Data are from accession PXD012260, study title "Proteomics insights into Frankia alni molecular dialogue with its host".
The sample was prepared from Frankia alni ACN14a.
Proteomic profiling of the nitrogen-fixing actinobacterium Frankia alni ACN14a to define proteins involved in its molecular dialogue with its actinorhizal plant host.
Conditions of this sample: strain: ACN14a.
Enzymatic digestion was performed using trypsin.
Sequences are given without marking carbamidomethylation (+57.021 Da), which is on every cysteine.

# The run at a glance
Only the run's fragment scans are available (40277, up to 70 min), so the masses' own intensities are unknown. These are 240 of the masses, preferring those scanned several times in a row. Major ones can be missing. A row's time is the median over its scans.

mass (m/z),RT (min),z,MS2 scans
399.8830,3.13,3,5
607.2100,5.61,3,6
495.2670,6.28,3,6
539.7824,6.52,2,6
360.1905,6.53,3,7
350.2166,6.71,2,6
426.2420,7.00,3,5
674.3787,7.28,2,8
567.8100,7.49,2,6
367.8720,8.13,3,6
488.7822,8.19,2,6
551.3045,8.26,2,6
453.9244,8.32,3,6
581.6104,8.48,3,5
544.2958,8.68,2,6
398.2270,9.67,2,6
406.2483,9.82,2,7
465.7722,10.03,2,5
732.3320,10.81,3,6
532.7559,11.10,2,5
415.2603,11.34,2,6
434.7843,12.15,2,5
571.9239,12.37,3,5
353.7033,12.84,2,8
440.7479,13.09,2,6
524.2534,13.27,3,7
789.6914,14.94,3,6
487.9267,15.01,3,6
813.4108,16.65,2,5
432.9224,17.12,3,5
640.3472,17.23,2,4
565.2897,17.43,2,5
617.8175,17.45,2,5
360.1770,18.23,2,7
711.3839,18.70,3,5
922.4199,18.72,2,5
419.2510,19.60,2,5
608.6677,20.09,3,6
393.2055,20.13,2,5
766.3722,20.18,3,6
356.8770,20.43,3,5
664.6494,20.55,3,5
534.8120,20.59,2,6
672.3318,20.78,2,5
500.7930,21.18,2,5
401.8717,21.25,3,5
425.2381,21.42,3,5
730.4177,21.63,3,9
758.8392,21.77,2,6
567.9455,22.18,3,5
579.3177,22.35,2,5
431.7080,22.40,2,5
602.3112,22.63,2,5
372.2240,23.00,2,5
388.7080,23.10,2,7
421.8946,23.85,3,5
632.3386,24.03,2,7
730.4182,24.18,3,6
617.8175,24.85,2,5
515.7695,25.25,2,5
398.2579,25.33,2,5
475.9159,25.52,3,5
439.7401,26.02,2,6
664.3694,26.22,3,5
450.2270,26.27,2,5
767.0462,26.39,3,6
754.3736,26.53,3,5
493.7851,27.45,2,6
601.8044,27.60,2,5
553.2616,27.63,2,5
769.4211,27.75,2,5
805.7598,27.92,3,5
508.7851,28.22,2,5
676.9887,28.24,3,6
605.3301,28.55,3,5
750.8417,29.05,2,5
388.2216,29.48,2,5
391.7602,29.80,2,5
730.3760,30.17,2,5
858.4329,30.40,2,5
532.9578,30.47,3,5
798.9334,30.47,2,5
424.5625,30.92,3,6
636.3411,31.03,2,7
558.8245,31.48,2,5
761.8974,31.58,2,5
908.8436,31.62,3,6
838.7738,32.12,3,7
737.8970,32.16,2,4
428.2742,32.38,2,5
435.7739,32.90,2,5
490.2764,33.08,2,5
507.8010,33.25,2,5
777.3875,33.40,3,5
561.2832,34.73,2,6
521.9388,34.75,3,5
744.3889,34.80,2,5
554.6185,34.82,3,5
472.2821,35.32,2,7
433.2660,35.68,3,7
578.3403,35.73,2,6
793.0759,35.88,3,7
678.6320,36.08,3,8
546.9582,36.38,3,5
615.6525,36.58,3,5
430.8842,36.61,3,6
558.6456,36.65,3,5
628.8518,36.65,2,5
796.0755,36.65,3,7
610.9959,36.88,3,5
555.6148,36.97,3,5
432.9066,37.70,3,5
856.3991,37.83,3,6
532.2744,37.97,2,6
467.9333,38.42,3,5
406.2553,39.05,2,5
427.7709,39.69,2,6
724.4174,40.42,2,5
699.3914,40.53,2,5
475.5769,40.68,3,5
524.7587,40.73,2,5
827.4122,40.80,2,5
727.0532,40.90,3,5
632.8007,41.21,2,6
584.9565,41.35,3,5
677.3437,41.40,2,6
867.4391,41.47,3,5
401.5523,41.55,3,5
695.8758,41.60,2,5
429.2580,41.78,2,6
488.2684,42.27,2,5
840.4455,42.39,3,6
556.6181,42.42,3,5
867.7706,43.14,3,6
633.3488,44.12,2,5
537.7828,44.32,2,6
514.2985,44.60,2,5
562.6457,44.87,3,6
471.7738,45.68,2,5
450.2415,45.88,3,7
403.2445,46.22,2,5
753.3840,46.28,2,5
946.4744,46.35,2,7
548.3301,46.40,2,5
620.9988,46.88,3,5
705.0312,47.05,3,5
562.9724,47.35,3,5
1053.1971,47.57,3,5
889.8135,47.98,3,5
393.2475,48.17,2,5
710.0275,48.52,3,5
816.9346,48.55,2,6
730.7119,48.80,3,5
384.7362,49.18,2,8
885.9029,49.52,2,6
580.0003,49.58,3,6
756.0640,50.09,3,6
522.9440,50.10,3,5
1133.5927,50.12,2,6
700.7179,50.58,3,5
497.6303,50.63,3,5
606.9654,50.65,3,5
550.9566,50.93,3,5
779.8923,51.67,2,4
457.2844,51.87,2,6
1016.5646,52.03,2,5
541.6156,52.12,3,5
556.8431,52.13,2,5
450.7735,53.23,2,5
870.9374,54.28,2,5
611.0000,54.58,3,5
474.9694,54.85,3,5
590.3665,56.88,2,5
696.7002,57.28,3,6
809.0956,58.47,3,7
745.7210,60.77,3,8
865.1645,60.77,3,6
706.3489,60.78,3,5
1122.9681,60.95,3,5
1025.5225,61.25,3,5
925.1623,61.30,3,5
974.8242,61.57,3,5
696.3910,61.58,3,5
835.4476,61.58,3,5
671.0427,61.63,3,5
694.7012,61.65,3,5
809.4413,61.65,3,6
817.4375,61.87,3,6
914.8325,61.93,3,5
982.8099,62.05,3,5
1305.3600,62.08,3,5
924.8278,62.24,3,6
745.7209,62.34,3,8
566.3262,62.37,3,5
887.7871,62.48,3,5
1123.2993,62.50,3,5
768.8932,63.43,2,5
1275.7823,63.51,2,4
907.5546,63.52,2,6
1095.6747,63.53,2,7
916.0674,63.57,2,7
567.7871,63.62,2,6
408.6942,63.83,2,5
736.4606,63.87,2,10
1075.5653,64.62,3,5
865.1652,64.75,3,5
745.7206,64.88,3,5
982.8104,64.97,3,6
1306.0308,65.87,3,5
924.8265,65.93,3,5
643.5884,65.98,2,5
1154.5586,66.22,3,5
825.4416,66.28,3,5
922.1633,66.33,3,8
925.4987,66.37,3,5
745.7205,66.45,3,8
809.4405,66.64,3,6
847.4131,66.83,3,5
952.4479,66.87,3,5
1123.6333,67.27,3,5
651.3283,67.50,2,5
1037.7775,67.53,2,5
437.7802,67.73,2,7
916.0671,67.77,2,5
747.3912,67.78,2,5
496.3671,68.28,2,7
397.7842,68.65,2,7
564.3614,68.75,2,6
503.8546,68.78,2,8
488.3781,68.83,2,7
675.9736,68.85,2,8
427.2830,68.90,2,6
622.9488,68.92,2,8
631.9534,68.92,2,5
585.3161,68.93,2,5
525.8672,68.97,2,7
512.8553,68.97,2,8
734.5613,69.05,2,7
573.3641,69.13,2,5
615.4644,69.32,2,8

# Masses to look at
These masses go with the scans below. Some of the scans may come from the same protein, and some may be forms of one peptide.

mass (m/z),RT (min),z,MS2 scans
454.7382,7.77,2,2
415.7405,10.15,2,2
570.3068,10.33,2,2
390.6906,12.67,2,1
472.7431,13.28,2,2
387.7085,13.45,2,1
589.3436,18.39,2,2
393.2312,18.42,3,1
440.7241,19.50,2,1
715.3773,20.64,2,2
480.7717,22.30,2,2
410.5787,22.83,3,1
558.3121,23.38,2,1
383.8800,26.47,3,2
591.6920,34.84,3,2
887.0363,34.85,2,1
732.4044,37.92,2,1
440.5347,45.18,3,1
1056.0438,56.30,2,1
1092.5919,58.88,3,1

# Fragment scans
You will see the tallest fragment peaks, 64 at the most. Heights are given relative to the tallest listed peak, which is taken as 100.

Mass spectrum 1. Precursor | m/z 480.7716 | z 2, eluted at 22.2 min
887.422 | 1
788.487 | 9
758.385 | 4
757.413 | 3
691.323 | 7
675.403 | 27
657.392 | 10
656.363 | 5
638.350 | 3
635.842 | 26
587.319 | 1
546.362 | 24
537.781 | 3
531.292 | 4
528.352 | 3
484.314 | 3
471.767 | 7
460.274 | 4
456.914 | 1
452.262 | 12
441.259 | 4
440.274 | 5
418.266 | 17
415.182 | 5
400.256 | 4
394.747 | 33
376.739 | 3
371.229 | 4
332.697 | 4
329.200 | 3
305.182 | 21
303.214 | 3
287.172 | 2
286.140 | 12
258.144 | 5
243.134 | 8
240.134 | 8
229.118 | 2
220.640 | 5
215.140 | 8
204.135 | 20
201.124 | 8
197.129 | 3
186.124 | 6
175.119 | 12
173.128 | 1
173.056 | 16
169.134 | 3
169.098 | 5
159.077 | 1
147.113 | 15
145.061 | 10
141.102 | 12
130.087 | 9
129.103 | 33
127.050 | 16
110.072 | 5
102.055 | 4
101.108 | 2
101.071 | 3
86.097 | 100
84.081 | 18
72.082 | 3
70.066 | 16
Interpreted peaks:
y1 147.113
y2 204.135
y3 305.182
y4 418.266
y5 546.362
y6 675.403
y7 788.487
y7++ 394.747
y8++ 452.262
b2 173.056
b3 286.140
b4 415.182
b6 656.363
b7 757.413
y1-H2O 129.103
y1-NH3 130.087
y2-H2O 186.124
y3-H2O 287.172
y4-H2O 400.256
y4-NH3++ 201.124
y5-H2O 528.352
y6-H2O 657.392
y6-H2O++ 329.200
b6-H2O 638.350
a2 145.061
a3 258.144
p-H2O++ 471.767
int. TG 159.077
int. LT-H2O 197.129
int. LT 215.140
int. DL 229.118
int. LE 243.134
int. LEK 371.229
int. LEKL 484.314
Imm-K-NH3 84.081
Imm-L/I 86.097
Imm-K 101.108
Imm-E 102.055
Best match: GDLEKLTGK
Conf.: 0.99

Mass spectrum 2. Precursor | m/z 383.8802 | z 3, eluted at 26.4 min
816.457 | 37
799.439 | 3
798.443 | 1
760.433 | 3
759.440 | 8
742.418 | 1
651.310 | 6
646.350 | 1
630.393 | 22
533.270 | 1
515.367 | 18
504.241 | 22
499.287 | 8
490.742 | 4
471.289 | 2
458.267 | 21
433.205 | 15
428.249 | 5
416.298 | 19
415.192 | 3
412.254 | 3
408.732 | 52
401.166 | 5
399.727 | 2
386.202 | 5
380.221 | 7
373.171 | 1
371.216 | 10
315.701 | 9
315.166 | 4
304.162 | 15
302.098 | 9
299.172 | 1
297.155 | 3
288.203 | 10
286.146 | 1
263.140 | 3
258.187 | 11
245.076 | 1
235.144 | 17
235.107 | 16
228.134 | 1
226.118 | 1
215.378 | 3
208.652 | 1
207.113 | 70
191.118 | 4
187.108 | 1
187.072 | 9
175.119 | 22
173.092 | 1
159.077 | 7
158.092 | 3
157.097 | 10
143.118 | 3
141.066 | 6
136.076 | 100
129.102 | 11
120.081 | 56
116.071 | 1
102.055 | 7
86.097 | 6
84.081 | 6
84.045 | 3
Interpreted peaks:
y1 175.119
y2 288.203
y3 416.298
y3++ 208.652
y4 515.367
y4++ 258.187
y5 630.393
y5++ 315.701
y6 759.440
y6++ 380.221
y7 816.457
y7++ 408.732
y8++ 458.267
b2 235.107
y1-NH3 158.092
y6-H2O++ 371.216
y7-H2O 798.443
y7-H2O++ 399.727
a2 207.113
int. VG-CO 129.102
int. VG 157.097
int. GE-CO 159.077
int. GE 187.072
int. YV-CO 235.144
int. ED 245.076
int. YV 263.140
int. GED 302.098
int. VGED 401.166
Imm-E-H2O 84.045
Imm-K-NH3 84.081
Imm-L/I 86.097
Imm-E 102.055
Imm-Y 136.076
Best match: AYVGEDVKIR
Conf.: 0.99
Probably co-isolated: DKAIAFAEER (3+, m/z 383.87): y2 304.162, b3 315.166, b4 428.249, y3 433.205, b5 499.287, y4 504.241, y5 651.310

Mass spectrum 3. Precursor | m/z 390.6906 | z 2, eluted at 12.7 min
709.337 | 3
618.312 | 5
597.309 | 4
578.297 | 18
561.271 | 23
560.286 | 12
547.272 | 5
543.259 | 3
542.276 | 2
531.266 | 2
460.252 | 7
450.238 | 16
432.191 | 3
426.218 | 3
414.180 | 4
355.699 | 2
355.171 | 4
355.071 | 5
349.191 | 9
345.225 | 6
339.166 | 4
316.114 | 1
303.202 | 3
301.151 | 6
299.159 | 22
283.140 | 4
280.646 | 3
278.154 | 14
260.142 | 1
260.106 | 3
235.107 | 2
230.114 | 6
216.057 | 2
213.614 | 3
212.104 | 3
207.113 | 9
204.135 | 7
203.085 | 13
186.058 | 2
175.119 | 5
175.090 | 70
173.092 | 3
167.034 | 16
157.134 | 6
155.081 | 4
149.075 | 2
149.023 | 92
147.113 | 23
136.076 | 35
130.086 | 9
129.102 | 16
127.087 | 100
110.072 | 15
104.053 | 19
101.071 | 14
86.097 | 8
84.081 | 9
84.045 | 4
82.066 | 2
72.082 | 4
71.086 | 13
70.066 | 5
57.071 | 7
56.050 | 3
Interpreted peaks:
y1 147.113
y2 278.154
y3 349.191
y4 450.238
y5 578.297
y6 709.337
y6++ 355.171
b2 203.085
b4 432.191
y1-H2O 129.102
y1-NH3 130.086
y2-H2O 260.142
y5-H2O 560.286
y5-NH3 561.271
y5-H2O++ 280.646
b4-H2O 414.180
a2 175.090
int. QTA-H2O 283.140
int. QTA 301.151
Imm-Q-NH3 84.045
Imm-K-NH3 84.081
Imm-Q 101.071
Imm-M 104.053
Best match: AMQTAMK
Conf.: 0.99

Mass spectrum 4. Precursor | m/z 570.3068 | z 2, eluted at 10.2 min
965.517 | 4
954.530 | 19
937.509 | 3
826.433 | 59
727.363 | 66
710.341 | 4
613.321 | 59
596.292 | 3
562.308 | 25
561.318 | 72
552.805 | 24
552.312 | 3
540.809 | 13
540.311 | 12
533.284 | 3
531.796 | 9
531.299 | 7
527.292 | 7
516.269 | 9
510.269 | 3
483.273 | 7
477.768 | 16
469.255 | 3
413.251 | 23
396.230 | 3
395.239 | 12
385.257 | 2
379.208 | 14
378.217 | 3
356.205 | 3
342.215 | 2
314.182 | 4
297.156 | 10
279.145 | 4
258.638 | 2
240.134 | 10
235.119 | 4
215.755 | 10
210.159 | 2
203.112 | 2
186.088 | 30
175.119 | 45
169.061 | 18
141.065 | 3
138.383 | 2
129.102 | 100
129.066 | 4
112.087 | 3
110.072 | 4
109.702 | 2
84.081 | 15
Interpreted peaks:
y1 175.119
y3 379.208
y4 516.269
y5 613.321
y6 727.363
y7 826.433
y8 954.530
y8++ 477.768
b2 186.088
b3 314.182
b4 413.251
b5 527.292
y5-NH3 596.292
y6-NH3 710.341
y8-NH3 937.509
y8-NH3++ 469.255
y9-NH3++ 533.284
b2-NH3 169.061
b3-NH3 297.156
b4-H2O 395.239
b5-NH3 510.269
a4 385.257
int. PH 235.119
int. KVN 342.215
Imm-K-NH3 84.081
Imm-H 110.072
Imm-R-NH3 112.087
Best match: GQKVNPHGFR
Conf.: 0.99

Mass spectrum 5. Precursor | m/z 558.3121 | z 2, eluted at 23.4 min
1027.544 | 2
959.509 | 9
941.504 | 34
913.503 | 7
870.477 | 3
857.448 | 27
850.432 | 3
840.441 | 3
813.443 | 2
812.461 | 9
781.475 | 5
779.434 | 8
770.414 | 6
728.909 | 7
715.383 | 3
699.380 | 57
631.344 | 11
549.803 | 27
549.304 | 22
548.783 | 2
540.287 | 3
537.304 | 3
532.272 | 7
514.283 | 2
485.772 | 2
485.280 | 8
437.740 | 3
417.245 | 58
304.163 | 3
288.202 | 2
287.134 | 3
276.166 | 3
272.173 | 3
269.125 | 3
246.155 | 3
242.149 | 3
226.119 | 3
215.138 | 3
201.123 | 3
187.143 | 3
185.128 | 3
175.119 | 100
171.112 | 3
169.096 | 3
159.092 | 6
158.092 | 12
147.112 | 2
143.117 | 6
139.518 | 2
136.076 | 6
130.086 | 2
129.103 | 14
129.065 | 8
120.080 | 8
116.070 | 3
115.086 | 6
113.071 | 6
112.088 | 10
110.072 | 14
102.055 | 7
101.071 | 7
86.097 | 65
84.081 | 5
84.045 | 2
Interpreted peaks:
y1 175.119
y2 304.163
y3 417.245
y4 532.272
y5 631.344
y7++ 437.740
b2 129.065
b3 242.149
b5 485.280
b7 699.380
b8 812.461
b9 941.504
y1-NH3 158.092
y2-NH3 287.134
y6-NH3 770.414
y7-NH3 857.448
y8-NH3++ 485.772
y9-NH3 1027.544
y9-NH3++ 514.283
a2 101.071
p-H2O++ 549.304
p-NH3++ 549.803
int. GI-CO 143.117
int. GI 171.112
int. IS 201.123
Imm-E-H2O 84.045
Imm-L/I 86.097
Imm-E 102.055
Imm-R-NH3 112.088
Best match: AGISRVDIER
Conf.: 0.99

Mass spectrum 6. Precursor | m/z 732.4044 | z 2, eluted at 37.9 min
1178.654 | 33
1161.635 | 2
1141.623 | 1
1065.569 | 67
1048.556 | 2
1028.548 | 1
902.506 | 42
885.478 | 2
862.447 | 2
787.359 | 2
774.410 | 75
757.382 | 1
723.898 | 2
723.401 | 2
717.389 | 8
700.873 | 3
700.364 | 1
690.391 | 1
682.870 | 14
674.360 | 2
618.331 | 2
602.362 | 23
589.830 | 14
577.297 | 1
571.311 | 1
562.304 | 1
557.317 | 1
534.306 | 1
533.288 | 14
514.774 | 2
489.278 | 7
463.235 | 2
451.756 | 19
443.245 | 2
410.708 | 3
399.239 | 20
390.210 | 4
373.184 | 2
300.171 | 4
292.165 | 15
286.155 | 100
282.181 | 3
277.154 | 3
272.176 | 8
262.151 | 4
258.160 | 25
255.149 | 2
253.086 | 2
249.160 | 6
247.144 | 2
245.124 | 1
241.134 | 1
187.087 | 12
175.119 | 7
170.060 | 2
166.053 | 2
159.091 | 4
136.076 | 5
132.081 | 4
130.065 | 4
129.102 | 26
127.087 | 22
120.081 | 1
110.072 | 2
Interpreted peaks:
y1 175.119
y2 262.151
y3 390.210
y4 489.278
y5 602.362
y6 717.389
y7 774.410
y8 902.506
y8++ 451.756
y9 1065.569
y9++ 533.288
y10 1178.654
y10++ 589.830
y11++ 682.870
b2 286.155
b3 399.239
b4 562.304
b5 690.391
b7 862.447
y2-NH3 245.124
y3-NH3 373.184
y6-NH3 700.364
y7-NH3 757.382
y8-NH3 885.478
y8-NH3++ 443.245
y10-NH3 1161.635
y11-NH3++ 674.360
a2 258.160
a4 534.306
p-H2O++ 723.401
p-NH3++ 723.898
int. IY-CO 249.160
int. WI-CO 272.176
int. IY 277.154
int. YK 292.165
int. WI 300.171
int. WIY 463.235
Imm-Y 136.076
Imm-W 159.091
Best match: VWIYKGDIVQSR
Conf.: 0.99

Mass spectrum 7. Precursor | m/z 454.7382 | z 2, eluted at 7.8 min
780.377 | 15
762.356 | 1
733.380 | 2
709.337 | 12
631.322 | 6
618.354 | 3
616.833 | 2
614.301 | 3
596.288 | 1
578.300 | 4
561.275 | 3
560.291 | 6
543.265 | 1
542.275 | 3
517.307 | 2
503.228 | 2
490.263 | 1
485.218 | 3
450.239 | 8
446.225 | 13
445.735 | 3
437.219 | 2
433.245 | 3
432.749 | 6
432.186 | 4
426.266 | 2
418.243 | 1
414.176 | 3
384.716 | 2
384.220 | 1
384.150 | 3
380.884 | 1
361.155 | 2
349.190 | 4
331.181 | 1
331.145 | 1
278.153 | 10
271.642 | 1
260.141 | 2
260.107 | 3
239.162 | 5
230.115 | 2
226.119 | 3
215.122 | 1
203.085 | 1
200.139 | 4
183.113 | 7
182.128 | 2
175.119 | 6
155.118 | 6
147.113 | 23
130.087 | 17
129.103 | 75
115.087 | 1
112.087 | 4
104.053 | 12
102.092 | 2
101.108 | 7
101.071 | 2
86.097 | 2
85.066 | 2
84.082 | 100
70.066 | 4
Compared with scan 3, the neutral mass is about 128.10 Da heavier. Shared peaks include that scan's y1, y2, y3, y4, y5 and y6. Moved by the same mass: that scan's b2 to 331.181 (b3 here), b4 to 560.291 (b5 here).
Interpreted peaks:
y1 147.113
y2 278.153
y3 349.190
y4 450.239
y5 578.300
y6 709.337
y7 780.377
b2 200.139
b3 331.181
b5 560.291
b6 631.322
b7 762.356
y1-H2O 129.103
y1-NH3 130.087
y2-H2O 260.141
y5-NH3 561.275
b2-H2O 182.128
b2-NH3 183.113
b5-H2O 542.275
b5-NH3 543.265
b5-H2O++ 271.642
b6-NH3 614.301
a1 101.108
p-H2O++ 445.735
p-NH3++ 446.225
int. AMQ 331.145
int. MQT 361.155
Imm-K-NH3 84.082
Imm-Q 101.071
Imm-M 104.053
Best match: KAMQTAMK
Conf.: 0.99

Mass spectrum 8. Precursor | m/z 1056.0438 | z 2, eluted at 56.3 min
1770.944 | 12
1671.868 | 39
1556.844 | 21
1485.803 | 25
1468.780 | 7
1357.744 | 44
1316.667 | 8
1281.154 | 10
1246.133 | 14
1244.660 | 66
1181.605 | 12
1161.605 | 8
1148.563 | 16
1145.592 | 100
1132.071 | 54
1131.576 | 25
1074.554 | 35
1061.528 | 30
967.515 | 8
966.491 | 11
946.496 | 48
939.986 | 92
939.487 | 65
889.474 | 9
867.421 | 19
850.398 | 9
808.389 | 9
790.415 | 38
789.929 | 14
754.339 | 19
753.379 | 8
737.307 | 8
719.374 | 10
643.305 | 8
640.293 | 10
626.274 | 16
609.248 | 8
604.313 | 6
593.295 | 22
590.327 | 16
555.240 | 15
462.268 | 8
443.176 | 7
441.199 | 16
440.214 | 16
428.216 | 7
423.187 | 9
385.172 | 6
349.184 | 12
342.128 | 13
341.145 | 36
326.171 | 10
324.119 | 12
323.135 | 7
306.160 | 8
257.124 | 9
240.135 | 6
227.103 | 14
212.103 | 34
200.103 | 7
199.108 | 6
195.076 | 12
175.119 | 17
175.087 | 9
Interpreted peaks:
y1 175.119
y3 349.184
y4 462.268
y5 590.327
y6 719.374
y8 889.474
y9 946.496
y10 1074.554
y11 1145.592
y12 1244.660
y13 1357.744
y14 1485.803
y15 1556.844
y16 1671.868
y17 1770.944
b2 212.103
b3 341.145
b4 440.214
b5 555.240
b6 626.274
b7 754.339
b8 867.421
b9 966.491
y14-NH3 1468.780
b2-NH3 195.076
b3-H2O 323.135
b3-NH3 324.119
b4-NH3 423.187
b6-NH3 609.248
b7-NH3 737.307
b8-NH3 850.398
b11-NH3 1148.563
int. PE-CO 199.108
int. AQ 200.103
int. PE 227.103
int. AQG 257.124
int. PEV 326.171
int. DAQL 428.216
int. PEVD 441.199
int. PEVDAQ 640.293
Best match: NPEVDAQLVAQGVAEQLSSR
Conf.: 0.99

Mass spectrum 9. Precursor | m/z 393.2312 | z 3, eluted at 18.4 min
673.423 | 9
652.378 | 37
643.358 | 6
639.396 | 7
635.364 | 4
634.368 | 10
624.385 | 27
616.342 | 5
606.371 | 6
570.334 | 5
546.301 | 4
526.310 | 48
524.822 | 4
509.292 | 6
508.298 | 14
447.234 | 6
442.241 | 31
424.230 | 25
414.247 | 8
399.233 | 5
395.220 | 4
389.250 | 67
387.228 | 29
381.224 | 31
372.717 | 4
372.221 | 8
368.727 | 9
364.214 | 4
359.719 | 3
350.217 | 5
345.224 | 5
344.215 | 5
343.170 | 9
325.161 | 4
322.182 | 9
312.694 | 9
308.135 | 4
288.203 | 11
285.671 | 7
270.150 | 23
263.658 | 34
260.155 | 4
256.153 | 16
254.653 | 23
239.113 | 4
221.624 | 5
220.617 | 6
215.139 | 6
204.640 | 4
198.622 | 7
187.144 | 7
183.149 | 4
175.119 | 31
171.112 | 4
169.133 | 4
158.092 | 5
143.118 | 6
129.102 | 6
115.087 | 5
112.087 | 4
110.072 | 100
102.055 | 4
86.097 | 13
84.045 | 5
Interpreted peaks:
y1 175.119
y2 288.203
y3 389.250
y4 526.310
y4++ 263.658
y5 639.396
y6++ 368.727
y9++ 524.822
y9+++ 350.217
b3 343.170
b4 442.241
b4++ 221.624
b5++ 270.150
b6 652.378
b7++ 395.220
y1-NH3 158.092
y3-NH3 372.221
y4-H2O 508.298
y4-H2O++ 254.653
y6-H2O++ 359.719
b3-H2O 325.161
b4-H2O 424.230
b6-H2O 634.368
a1 102.055
a4 414.247
a6 624.385
p-H2O+++ 387.228
int. TL-CO 187.144
int. TL 215.139
int. HT 239.113
Imm-E-H2O 84.045
Imm-L/I 86.097
Imm-H 110.072
Imm-R-NH3 112.087
Best match: EGRVPLHTLR
Conf.: 0.99

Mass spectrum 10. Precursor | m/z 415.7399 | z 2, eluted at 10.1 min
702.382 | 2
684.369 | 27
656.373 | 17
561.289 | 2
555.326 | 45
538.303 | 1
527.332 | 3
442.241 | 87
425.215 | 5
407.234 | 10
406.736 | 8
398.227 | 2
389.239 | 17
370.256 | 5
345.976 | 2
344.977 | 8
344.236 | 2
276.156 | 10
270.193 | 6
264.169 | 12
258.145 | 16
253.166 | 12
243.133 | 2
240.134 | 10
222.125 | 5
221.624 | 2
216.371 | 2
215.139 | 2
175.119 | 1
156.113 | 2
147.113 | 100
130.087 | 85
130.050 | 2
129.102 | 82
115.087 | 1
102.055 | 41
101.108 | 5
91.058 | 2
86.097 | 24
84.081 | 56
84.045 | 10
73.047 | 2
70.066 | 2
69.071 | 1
Interpreted peaks:
y1 147.113
y2 276.156
y3 389.239
y5 561.289
b2 270.193
b4 442.241
b4++ 221.624
b5 555.326
b6 684.369
y1-H2O 129.102
y1-NH3 130.087
y2-H2O 258.145
b2-NH3 253.166
b4-NH3 425.215
b5-NH3 538.303
a5 527.332
a6 656.373
p-H2O++ 406.736
int. LE-CO 215.139
int. LE 243.133
Imm-E-H2O 84.045
Imm-K-NH3 84.081
Imm-L/I 86.097
Imm-K 101.108
Imm-E 102.055
Best match: IRGDLEK
Conf.: 0.95

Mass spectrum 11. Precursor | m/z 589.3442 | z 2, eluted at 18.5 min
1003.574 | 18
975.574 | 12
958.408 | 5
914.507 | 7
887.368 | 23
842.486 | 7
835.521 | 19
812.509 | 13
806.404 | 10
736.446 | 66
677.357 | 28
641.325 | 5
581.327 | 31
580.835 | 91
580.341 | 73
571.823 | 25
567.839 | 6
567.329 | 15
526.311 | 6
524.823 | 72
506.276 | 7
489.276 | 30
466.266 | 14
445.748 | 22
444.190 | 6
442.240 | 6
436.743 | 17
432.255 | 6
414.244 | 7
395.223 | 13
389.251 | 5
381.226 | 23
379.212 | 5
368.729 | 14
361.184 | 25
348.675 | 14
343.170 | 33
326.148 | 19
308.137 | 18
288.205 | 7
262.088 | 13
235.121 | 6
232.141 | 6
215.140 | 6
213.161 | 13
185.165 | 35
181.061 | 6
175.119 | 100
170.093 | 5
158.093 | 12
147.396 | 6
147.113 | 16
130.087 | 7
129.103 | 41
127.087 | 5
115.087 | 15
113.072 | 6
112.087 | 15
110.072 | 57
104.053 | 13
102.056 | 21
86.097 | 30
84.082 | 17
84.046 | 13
Same neutral mass as scan 9, in a different charge state and at about the same time. Shared peaks include scan 9's b4, b7++, y1, y2, y3, y4, y6++ and y9++.
Interpreted peaks:
y1 175.119
y2 288.205
y3 389.251
y4 526.311
y6 736.446
y6++ 368.729
y7 835.521
y9++ 524.823
b3 343.170
b4 442.240
b7++ 395.223
b8++ 445.748
b9 1003.574
y1-NH3 158.093
b3-NH3 326.148
b8-H2O++ 436.743
a1 102.056
a4 414.244
a9 975.574
p-H2O++ 580.341
p-NH3++ 580.835
int. TL 215.140
Imm-E-H2O 84.046
Imm-L/I 86.097
Imm-H 110.072
Imm-R-NH3 112.087
Best match: EGRVPLHTLR
Conf.: 0.99

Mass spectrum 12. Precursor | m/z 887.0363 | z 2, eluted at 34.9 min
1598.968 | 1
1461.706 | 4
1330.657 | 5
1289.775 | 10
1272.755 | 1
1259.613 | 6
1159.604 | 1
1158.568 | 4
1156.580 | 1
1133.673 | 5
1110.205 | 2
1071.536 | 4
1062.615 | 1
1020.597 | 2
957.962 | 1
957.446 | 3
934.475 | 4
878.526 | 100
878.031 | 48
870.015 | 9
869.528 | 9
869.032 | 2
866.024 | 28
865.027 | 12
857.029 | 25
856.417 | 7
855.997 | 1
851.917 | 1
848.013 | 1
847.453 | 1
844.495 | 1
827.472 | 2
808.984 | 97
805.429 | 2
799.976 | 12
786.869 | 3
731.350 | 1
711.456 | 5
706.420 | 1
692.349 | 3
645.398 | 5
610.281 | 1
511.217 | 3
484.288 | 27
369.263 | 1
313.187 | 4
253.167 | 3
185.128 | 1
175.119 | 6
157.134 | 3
Interpreted peaks:
y1 175.119
y7 711.456
y12 1289.775
y12++ 645.398
b3 369.263
b4 484.288
b9 1062.615
b15 1598.968
b15++ 799.976
y12-NH3 1272.755
b2-NH3 253.167
b13-NH3++ 706.420
p-H2O++ 878.031
p-NH3++ 878.526
Best match: LRVDIHTARPGIVIGR
Conf.: 0.90
Probably co-isolated: ALQMATSHELGQNFAR (2+, m/z 887.44): b2 185.128, b3 313.187, y6 692.349, y7 805.429, y8 934.475, y9 1071.536, y10 1158.568, y11 1259.613, y12 1330.657

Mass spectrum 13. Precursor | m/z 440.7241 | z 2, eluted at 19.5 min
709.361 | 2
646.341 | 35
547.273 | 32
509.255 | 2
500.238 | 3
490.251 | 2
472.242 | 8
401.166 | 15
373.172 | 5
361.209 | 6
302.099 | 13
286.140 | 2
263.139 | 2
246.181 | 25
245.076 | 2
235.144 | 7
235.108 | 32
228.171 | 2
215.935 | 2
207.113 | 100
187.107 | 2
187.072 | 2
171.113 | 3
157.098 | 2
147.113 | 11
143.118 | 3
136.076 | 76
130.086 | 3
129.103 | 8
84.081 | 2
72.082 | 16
Against scan 2, the neutral mass is about 269.19 Da lighter. Recurring here: scan 2's b2. Moved by the same mass: that scan's y3 to 147.113 (y1 here), y4 to 246.181 (y2 here), y5 to 361.209 (y3 here), y6 to 490.251 (y4 here), y7 to 547.273 (y5 here).
Interpreted peaks:
y1 147.113
y2 246.181
y3 361.209
y4 490.251
y5 547.273
y6 646.341
b2 235.108
y1-H2O 129.103
y1-NH3 130.086
y2-H2O 228.171
y4-H2O 472.242
a2 207.113
int. VG 157.098
int. GE 187.072
int. YV-CO 235.144
int. ED 245.076
int. YV 263.139
int. VGE 286.140
int. GED 302.099
int. VGED 401.166
Imm-V 72.082
Imm-K-NH3 84.081
Imm-Y 136.076
Best match: AYVGEDVK
Conf.: 0.99

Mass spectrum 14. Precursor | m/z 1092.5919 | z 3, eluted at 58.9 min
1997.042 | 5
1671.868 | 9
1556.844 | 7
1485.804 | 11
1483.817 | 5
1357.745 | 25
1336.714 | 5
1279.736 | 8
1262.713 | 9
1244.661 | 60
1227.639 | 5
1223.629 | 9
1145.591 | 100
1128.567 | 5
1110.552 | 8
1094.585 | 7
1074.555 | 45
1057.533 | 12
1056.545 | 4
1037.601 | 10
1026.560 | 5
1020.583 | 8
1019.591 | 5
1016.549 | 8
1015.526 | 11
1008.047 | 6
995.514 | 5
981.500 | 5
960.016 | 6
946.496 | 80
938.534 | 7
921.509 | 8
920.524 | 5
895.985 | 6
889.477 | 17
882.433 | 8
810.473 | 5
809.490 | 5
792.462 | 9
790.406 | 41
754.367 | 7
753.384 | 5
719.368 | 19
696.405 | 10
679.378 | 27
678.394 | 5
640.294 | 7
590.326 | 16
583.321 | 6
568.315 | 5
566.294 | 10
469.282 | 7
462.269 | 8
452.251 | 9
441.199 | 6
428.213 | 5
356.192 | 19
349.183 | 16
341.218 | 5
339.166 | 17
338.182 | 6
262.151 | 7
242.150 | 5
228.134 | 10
Against scan 8, this peptide measures about 1164.68 Da heavier. Shared peaks include scan 8's y9, y10, y11, y12, y13, y14, y15 and y16.
Interpreted peaks:
y2 262.151
y3 349.183
y4 462.269
y5 590.326
y6 719.368
y7 790.406
y8 889.477
y9 946.496
y10 1074.555
y11 1145.591
y12 1244.661
y13 1357.745
y13++ 679.378
y14 1485.804
y15 1556.844
y16 1671.868
y19 1997.042
b2 228.134
b3 356.192
b4 469.282
b5 583.321
b6 696.405
b7 809.490
b8 938.534
b9 1037.601
b11 1279.736
b16++ 895.985
b17++ 960.016
b18++ 1016.549
y10-H2O 1056.545
y10-NH3 1057.533
y11-NH3 1128.567
y12-NH3 1227.639
b3-H2O 338.182
b3-NH3 339.166
b4-NH3 452.251
b5-NH3 566.294
b6-H2O 678.394
b7-NH3 792.462
b8-H2O 920.524
b8-NH3 921.509
b9-H2O 1019.591
b9-NH3 1020.583
b11-NH3 1262.713
b18-NH3++ 1008.047
int. QL 242.150
int. VQL 341.218
int. DAQL 428.213
int. PEVD 441.199
int. PEVDAQ 640.294
Best match: QVQLNILEVKNPEVDAQLVAQGVAEQLSSR
Conf.: 0.99

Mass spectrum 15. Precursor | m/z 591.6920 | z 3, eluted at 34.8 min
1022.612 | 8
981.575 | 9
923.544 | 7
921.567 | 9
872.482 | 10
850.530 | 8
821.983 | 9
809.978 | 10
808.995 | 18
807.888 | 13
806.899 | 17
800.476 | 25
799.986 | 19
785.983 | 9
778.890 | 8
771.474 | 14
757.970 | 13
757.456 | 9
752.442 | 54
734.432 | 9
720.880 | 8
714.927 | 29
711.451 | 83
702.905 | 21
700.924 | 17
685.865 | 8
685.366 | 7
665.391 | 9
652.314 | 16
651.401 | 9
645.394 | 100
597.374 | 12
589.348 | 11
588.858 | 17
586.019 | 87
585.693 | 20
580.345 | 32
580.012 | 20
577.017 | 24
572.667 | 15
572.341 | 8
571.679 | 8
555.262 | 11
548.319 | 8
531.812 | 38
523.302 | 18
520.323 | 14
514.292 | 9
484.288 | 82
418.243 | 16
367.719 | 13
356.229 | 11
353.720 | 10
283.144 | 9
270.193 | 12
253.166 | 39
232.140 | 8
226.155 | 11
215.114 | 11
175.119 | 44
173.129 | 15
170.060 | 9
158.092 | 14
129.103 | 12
The same neutral mass as scan 12, at another charge and at about the same time. The peaks in common include that scan's b4, b15++, y1, y7 and y12++.
Interpreted peaks:
y1 175.119
y2 232.140
y7 711.451
y7++ 356.229
y10++ 520.323
y11++ 588.858
y12++ 645.394
y13++ 702.905
y14++ 752.442
b2 270.193
b4 484.288
b5 597.374
b6 734.432
b6++ 367.719
b7++ 418.243
b9++ 531.812
b12++ 665.391
b13++ 714.927
b14++ 771.474
b15++ 799.986
y1-NH3 158.092
y2-NH3 215.114
y8-NH3 850.530
y9-NH3 921.567
y10-NH3 1022.612
y15-NH3++ 821.983
b2-NH3 253.166
b9-NH3++ 523.302
p-H2O+++ 585.693
p-NH3+++ 586.019
Best match: LRVDIHTARPGIVIGR
Conf.: 0.99

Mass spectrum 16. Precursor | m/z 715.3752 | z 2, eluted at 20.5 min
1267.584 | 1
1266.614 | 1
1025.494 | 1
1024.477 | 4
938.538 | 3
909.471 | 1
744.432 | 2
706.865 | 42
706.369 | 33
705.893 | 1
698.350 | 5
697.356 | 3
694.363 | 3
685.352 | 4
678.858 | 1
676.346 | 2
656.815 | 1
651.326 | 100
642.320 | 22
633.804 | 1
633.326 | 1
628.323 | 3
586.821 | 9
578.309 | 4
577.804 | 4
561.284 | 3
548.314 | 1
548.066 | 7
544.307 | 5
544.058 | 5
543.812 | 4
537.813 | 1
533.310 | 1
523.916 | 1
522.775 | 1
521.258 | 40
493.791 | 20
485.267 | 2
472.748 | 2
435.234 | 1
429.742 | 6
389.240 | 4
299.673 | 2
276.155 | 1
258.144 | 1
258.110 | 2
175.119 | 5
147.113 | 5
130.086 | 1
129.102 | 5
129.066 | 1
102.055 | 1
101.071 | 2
Relative to scan 10, the neutral mass is about 599.27 Da heavier. Shared peaks include that scan's y1, y2, y3 and y5. Shifted by that mass, divided by the ion's charge: that scan's b4++ to 521.258 (b10++ here).
Interpreted peaks:
y1 147.113
y2 276.155
y3 389.240
y5 561.284
y8++ 493.791
y10++ 586.821
b2 129.066
b3 258.110
b8++ 435.234
b10++ 521.258
b11++ 577.804
b12++ 642.320
y1-H2O 129.102
y1-NH3 130.086
y2-H2O 258.144
y10-NH3++ 578.309
b10-NH3 1024.477
b12-NH3 1266.614
b12-NH3++ 633.804
a2 101.071
p-H2O++ 706.369
p-NH3++ 706.865
Imm-E 102.055
Best match: GAEADRIRGDLEK
Conf.: 0.99

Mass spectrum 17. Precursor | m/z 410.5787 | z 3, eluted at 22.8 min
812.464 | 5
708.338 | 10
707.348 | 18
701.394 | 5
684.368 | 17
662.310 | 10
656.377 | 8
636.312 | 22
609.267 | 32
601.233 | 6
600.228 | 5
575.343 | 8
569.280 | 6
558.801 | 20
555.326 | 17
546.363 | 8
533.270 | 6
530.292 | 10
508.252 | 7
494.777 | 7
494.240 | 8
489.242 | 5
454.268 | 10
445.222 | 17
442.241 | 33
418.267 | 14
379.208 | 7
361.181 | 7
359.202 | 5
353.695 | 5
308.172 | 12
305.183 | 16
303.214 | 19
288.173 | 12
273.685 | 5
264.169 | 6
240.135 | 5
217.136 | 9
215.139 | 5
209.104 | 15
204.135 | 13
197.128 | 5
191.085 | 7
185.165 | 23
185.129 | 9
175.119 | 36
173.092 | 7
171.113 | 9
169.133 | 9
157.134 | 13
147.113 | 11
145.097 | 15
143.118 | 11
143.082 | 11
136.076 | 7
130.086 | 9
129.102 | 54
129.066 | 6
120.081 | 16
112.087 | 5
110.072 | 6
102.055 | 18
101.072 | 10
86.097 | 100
Relative to scan 1, the neutral mass is about 269.19 Da heavier. The peaks in common include scan 1's y1, y2, y3, y4 and y5. Moved by the same mass: that scan's b2 to 442.241 (b4 here), b3 to 555.326 (b5 here), b4 to 684.368 (b6 here).
Interpreted peaks:
y1 147.113
y2 204.135
y3 305.183
y4 418.267
y5 546.363
y5++ 273.685
b4 442.241
b5 555.326
b6 684.368
b7 812.464
y1-H2O 129.102
y1-NH3 130.086
b8-H2O++ 454.268
a6 656.377
Imm-L/I 86.097
Imm-E 102.055
Imm-R-NH3 112.087
Best match: IRGDLEKLTGK
Conf.: 0.99

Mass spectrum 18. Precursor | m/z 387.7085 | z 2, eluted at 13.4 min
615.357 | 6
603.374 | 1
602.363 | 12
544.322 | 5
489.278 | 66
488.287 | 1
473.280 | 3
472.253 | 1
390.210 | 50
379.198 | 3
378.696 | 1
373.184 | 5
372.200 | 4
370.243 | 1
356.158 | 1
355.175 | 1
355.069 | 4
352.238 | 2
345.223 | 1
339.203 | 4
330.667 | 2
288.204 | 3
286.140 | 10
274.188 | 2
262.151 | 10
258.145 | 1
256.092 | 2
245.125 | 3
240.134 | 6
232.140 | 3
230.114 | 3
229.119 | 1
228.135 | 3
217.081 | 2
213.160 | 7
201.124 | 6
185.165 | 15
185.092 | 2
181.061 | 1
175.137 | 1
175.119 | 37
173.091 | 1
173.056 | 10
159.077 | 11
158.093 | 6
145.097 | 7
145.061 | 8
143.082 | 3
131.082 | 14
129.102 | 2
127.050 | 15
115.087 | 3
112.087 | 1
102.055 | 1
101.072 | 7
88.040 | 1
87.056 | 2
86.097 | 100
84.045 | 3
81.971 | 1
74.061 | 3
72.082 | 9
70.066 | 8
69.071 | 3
Relative to scan 6, this peptide measures about 689.39 Da lighter. Shared peaks include scan 6's y1, y2, y3, y4 and y5. Moved by the same mass: that scan's b7 to 173.056 (b2 here).
Interpreted peaks:
y1 175.119
y2 262.151
y3 390.210
y4 489.278
y5 602.363
b2 173.056
b3 286.140
y1-NH3 158.093
y2-NH3 245.125
y3-H2O 372.200
y3-NH3 373.184
y4-NH3 472.253
a2 145.061
a3 258.145
p-NH3++ 379.198
int. IV-CO 185.165
int. DI-CO 201.124
int. IV 213.160
int. VQ 228.135
int. DI 229.119
Imm-V 72.082
Imm-Q-NH3 84.045
Imm-L/I 86.097
Imm-D 88.040
Imm-Q 101.072
Imm-R-NH3 112.087
Best match: GDIVQSR
Conf.: 0.99

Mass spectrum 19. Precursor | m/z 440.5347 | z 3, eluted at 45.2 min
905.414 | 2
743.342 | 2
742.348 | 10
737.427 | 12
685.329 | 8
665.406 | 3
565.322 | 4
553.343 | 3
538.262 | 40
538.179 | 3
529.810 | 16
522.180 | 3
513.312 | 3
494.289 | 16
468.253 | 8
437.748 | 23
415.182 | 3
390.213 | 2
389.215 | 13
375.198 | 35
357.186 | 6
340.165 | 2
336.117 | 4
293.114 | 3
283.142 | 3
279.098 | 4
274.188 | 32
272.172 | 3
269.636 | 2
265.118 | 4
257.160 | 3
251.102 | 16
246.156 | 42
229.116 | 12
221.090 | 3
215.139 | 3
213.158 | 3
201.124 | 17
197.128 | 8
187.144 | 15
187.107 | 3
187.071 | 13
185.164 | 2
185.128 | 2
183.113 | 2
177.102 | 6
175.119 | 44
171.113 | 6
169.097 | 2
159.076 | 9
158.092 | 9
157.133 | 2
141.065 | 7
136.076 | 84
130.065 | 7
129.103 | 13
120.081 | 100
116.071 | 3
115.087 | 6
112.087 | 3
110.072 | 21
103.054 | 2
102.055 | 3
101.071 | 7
Interpreted peaks:
y1 175.119
y2 246.156
y3 375.198
y4 538.262
y4++ 269.636
y5 685.329
y6 742.348
y7 905.414
b2 187.071
b4 415.182
y1-NH3 158.092
y3-H2O 357.186
a2 159.076
int. DI-CO 201.124
int. YG 221.090
int. DI 229.116
int. DY-CO 251.102
int. YE-CO 265.118
int. DY 279.098
int. YE 293.114
int. DYG 336.117
Imm-E 102.055
Imm-R-NH3 112.087
Imm-F 120.081
Imm-Y 136.076
Best match: ADIDYGFYEAR
Conf.: 0.99

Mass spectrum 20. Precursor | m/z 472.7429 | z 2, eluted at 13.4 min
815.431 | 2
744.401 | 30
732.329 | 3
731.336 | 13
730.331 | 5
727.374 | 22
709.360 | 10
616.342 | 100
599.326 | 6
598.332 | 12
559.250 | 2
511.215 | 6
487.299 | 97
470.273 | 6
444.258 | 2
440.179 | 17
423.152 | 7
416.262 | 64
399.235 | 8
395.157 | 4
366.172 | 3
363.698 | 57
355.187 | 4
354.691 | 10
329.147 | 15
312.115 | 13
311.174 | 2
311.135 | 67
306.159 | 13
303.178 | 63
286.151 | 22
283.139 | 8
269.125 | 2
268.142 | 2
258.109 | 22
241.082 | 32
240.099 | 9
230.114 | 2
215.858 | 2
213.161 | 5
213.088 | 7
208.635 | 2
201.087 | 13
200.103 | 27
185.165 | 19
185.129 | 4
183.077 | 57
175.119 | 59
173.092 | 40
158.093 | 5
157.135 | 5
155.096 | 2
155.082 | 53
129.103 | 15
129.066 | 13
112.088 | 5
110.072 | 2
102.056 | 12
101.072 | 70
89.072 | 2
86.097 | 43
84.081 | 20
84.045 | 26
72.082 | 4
Interpreted peaks:
y1 175.119
y2 303.178
y3 416.262
y4 487.299
y5 616.342
y6 744.401
y7 815.431
b2 201.087
b3 329.147
y1-NH3 158.093
y2-NH3 286.151
y3-NH3 399.235
y4-NH3 470.273
y5-H2O 598.332
y6-NH3 727.374
y6-H2O++ 363.698
b2-H2O 183.077
b3-H2O 311.135
b4-H2O 440.179
b5-H2O 511.215
a1 102.056
a2 173.092
int. AL-CO 157.135
int. AL 185.129
int. AQ 200.103
int. QE-CO 230.114
int. QE-H2O 240.099
int. QE 258.109
Imm-E-H2O 84.045
Imm-L/I 86.097
Imm-Q 101.072
Imm-R-NH3 112.088
Best match: EAQEALQR
Conf.: 0.99

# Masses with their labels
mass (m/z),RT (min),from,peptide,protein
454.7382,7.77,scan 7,KAMQTAMK,rpsC
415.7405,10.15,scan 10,IRGDLEK,rpsC (or a close relative)
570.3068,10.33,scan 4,GQKVNPHGFR,rpsC
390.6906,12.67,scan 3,AMQTAMK,rpsC
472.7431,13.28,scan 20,EAQEALQR,rpsC
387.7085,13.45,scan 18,GDIVQSR,rpsC
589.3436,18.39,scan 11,EGRVPLHTLR,rpsC
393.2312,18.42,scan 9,EGRVPLHTLR,rpsC
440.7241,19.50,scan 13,AYVGEDVK,rpsC
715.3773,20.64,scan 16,GAEADRIRGDLEK,rpsC
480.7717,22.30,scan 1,GDLEKLTGK,rpsC
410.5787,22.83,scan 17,IRGDLEKLTGK,rpsC
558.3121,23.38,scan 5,AGISRVDIER,rpsC
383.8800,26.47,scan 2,AYVGEDVKIR,rpsC
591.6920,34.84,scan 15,LRVDIHTARPGIVIGR,rpsC
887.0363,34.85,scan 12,LRVDIHTARPGIVIGR,rpsC
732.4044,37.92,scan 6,VWIYKGDIVQSR,rpsC
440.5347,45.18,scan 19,ADIDYGFYEAR,rpsC
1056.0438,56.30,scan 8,NPEVDAQLVAQGVAEQLSSR,rpsC
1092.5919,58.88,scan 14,QVQLNILEVKNPEVDAQLVAQGVAEQLSSR,rpsC

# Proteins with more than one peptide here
- Scans 1, 2, 3, 4, 5, 6, 7, 8, 9, 10, 11, 12, 13, 14, 15, 16, 17, 18, 19 and 20: 18 peptides of Small ribosomal subunit protein uS3 (rpsC, Q0RRR5). These scans cover residues 2-11, 30-39, 49-58, 63-78, 80-126, 135-142, 169-189, 199-210 and 214-221 of its 350 residues. 1 of the peptides could also come from a close relative.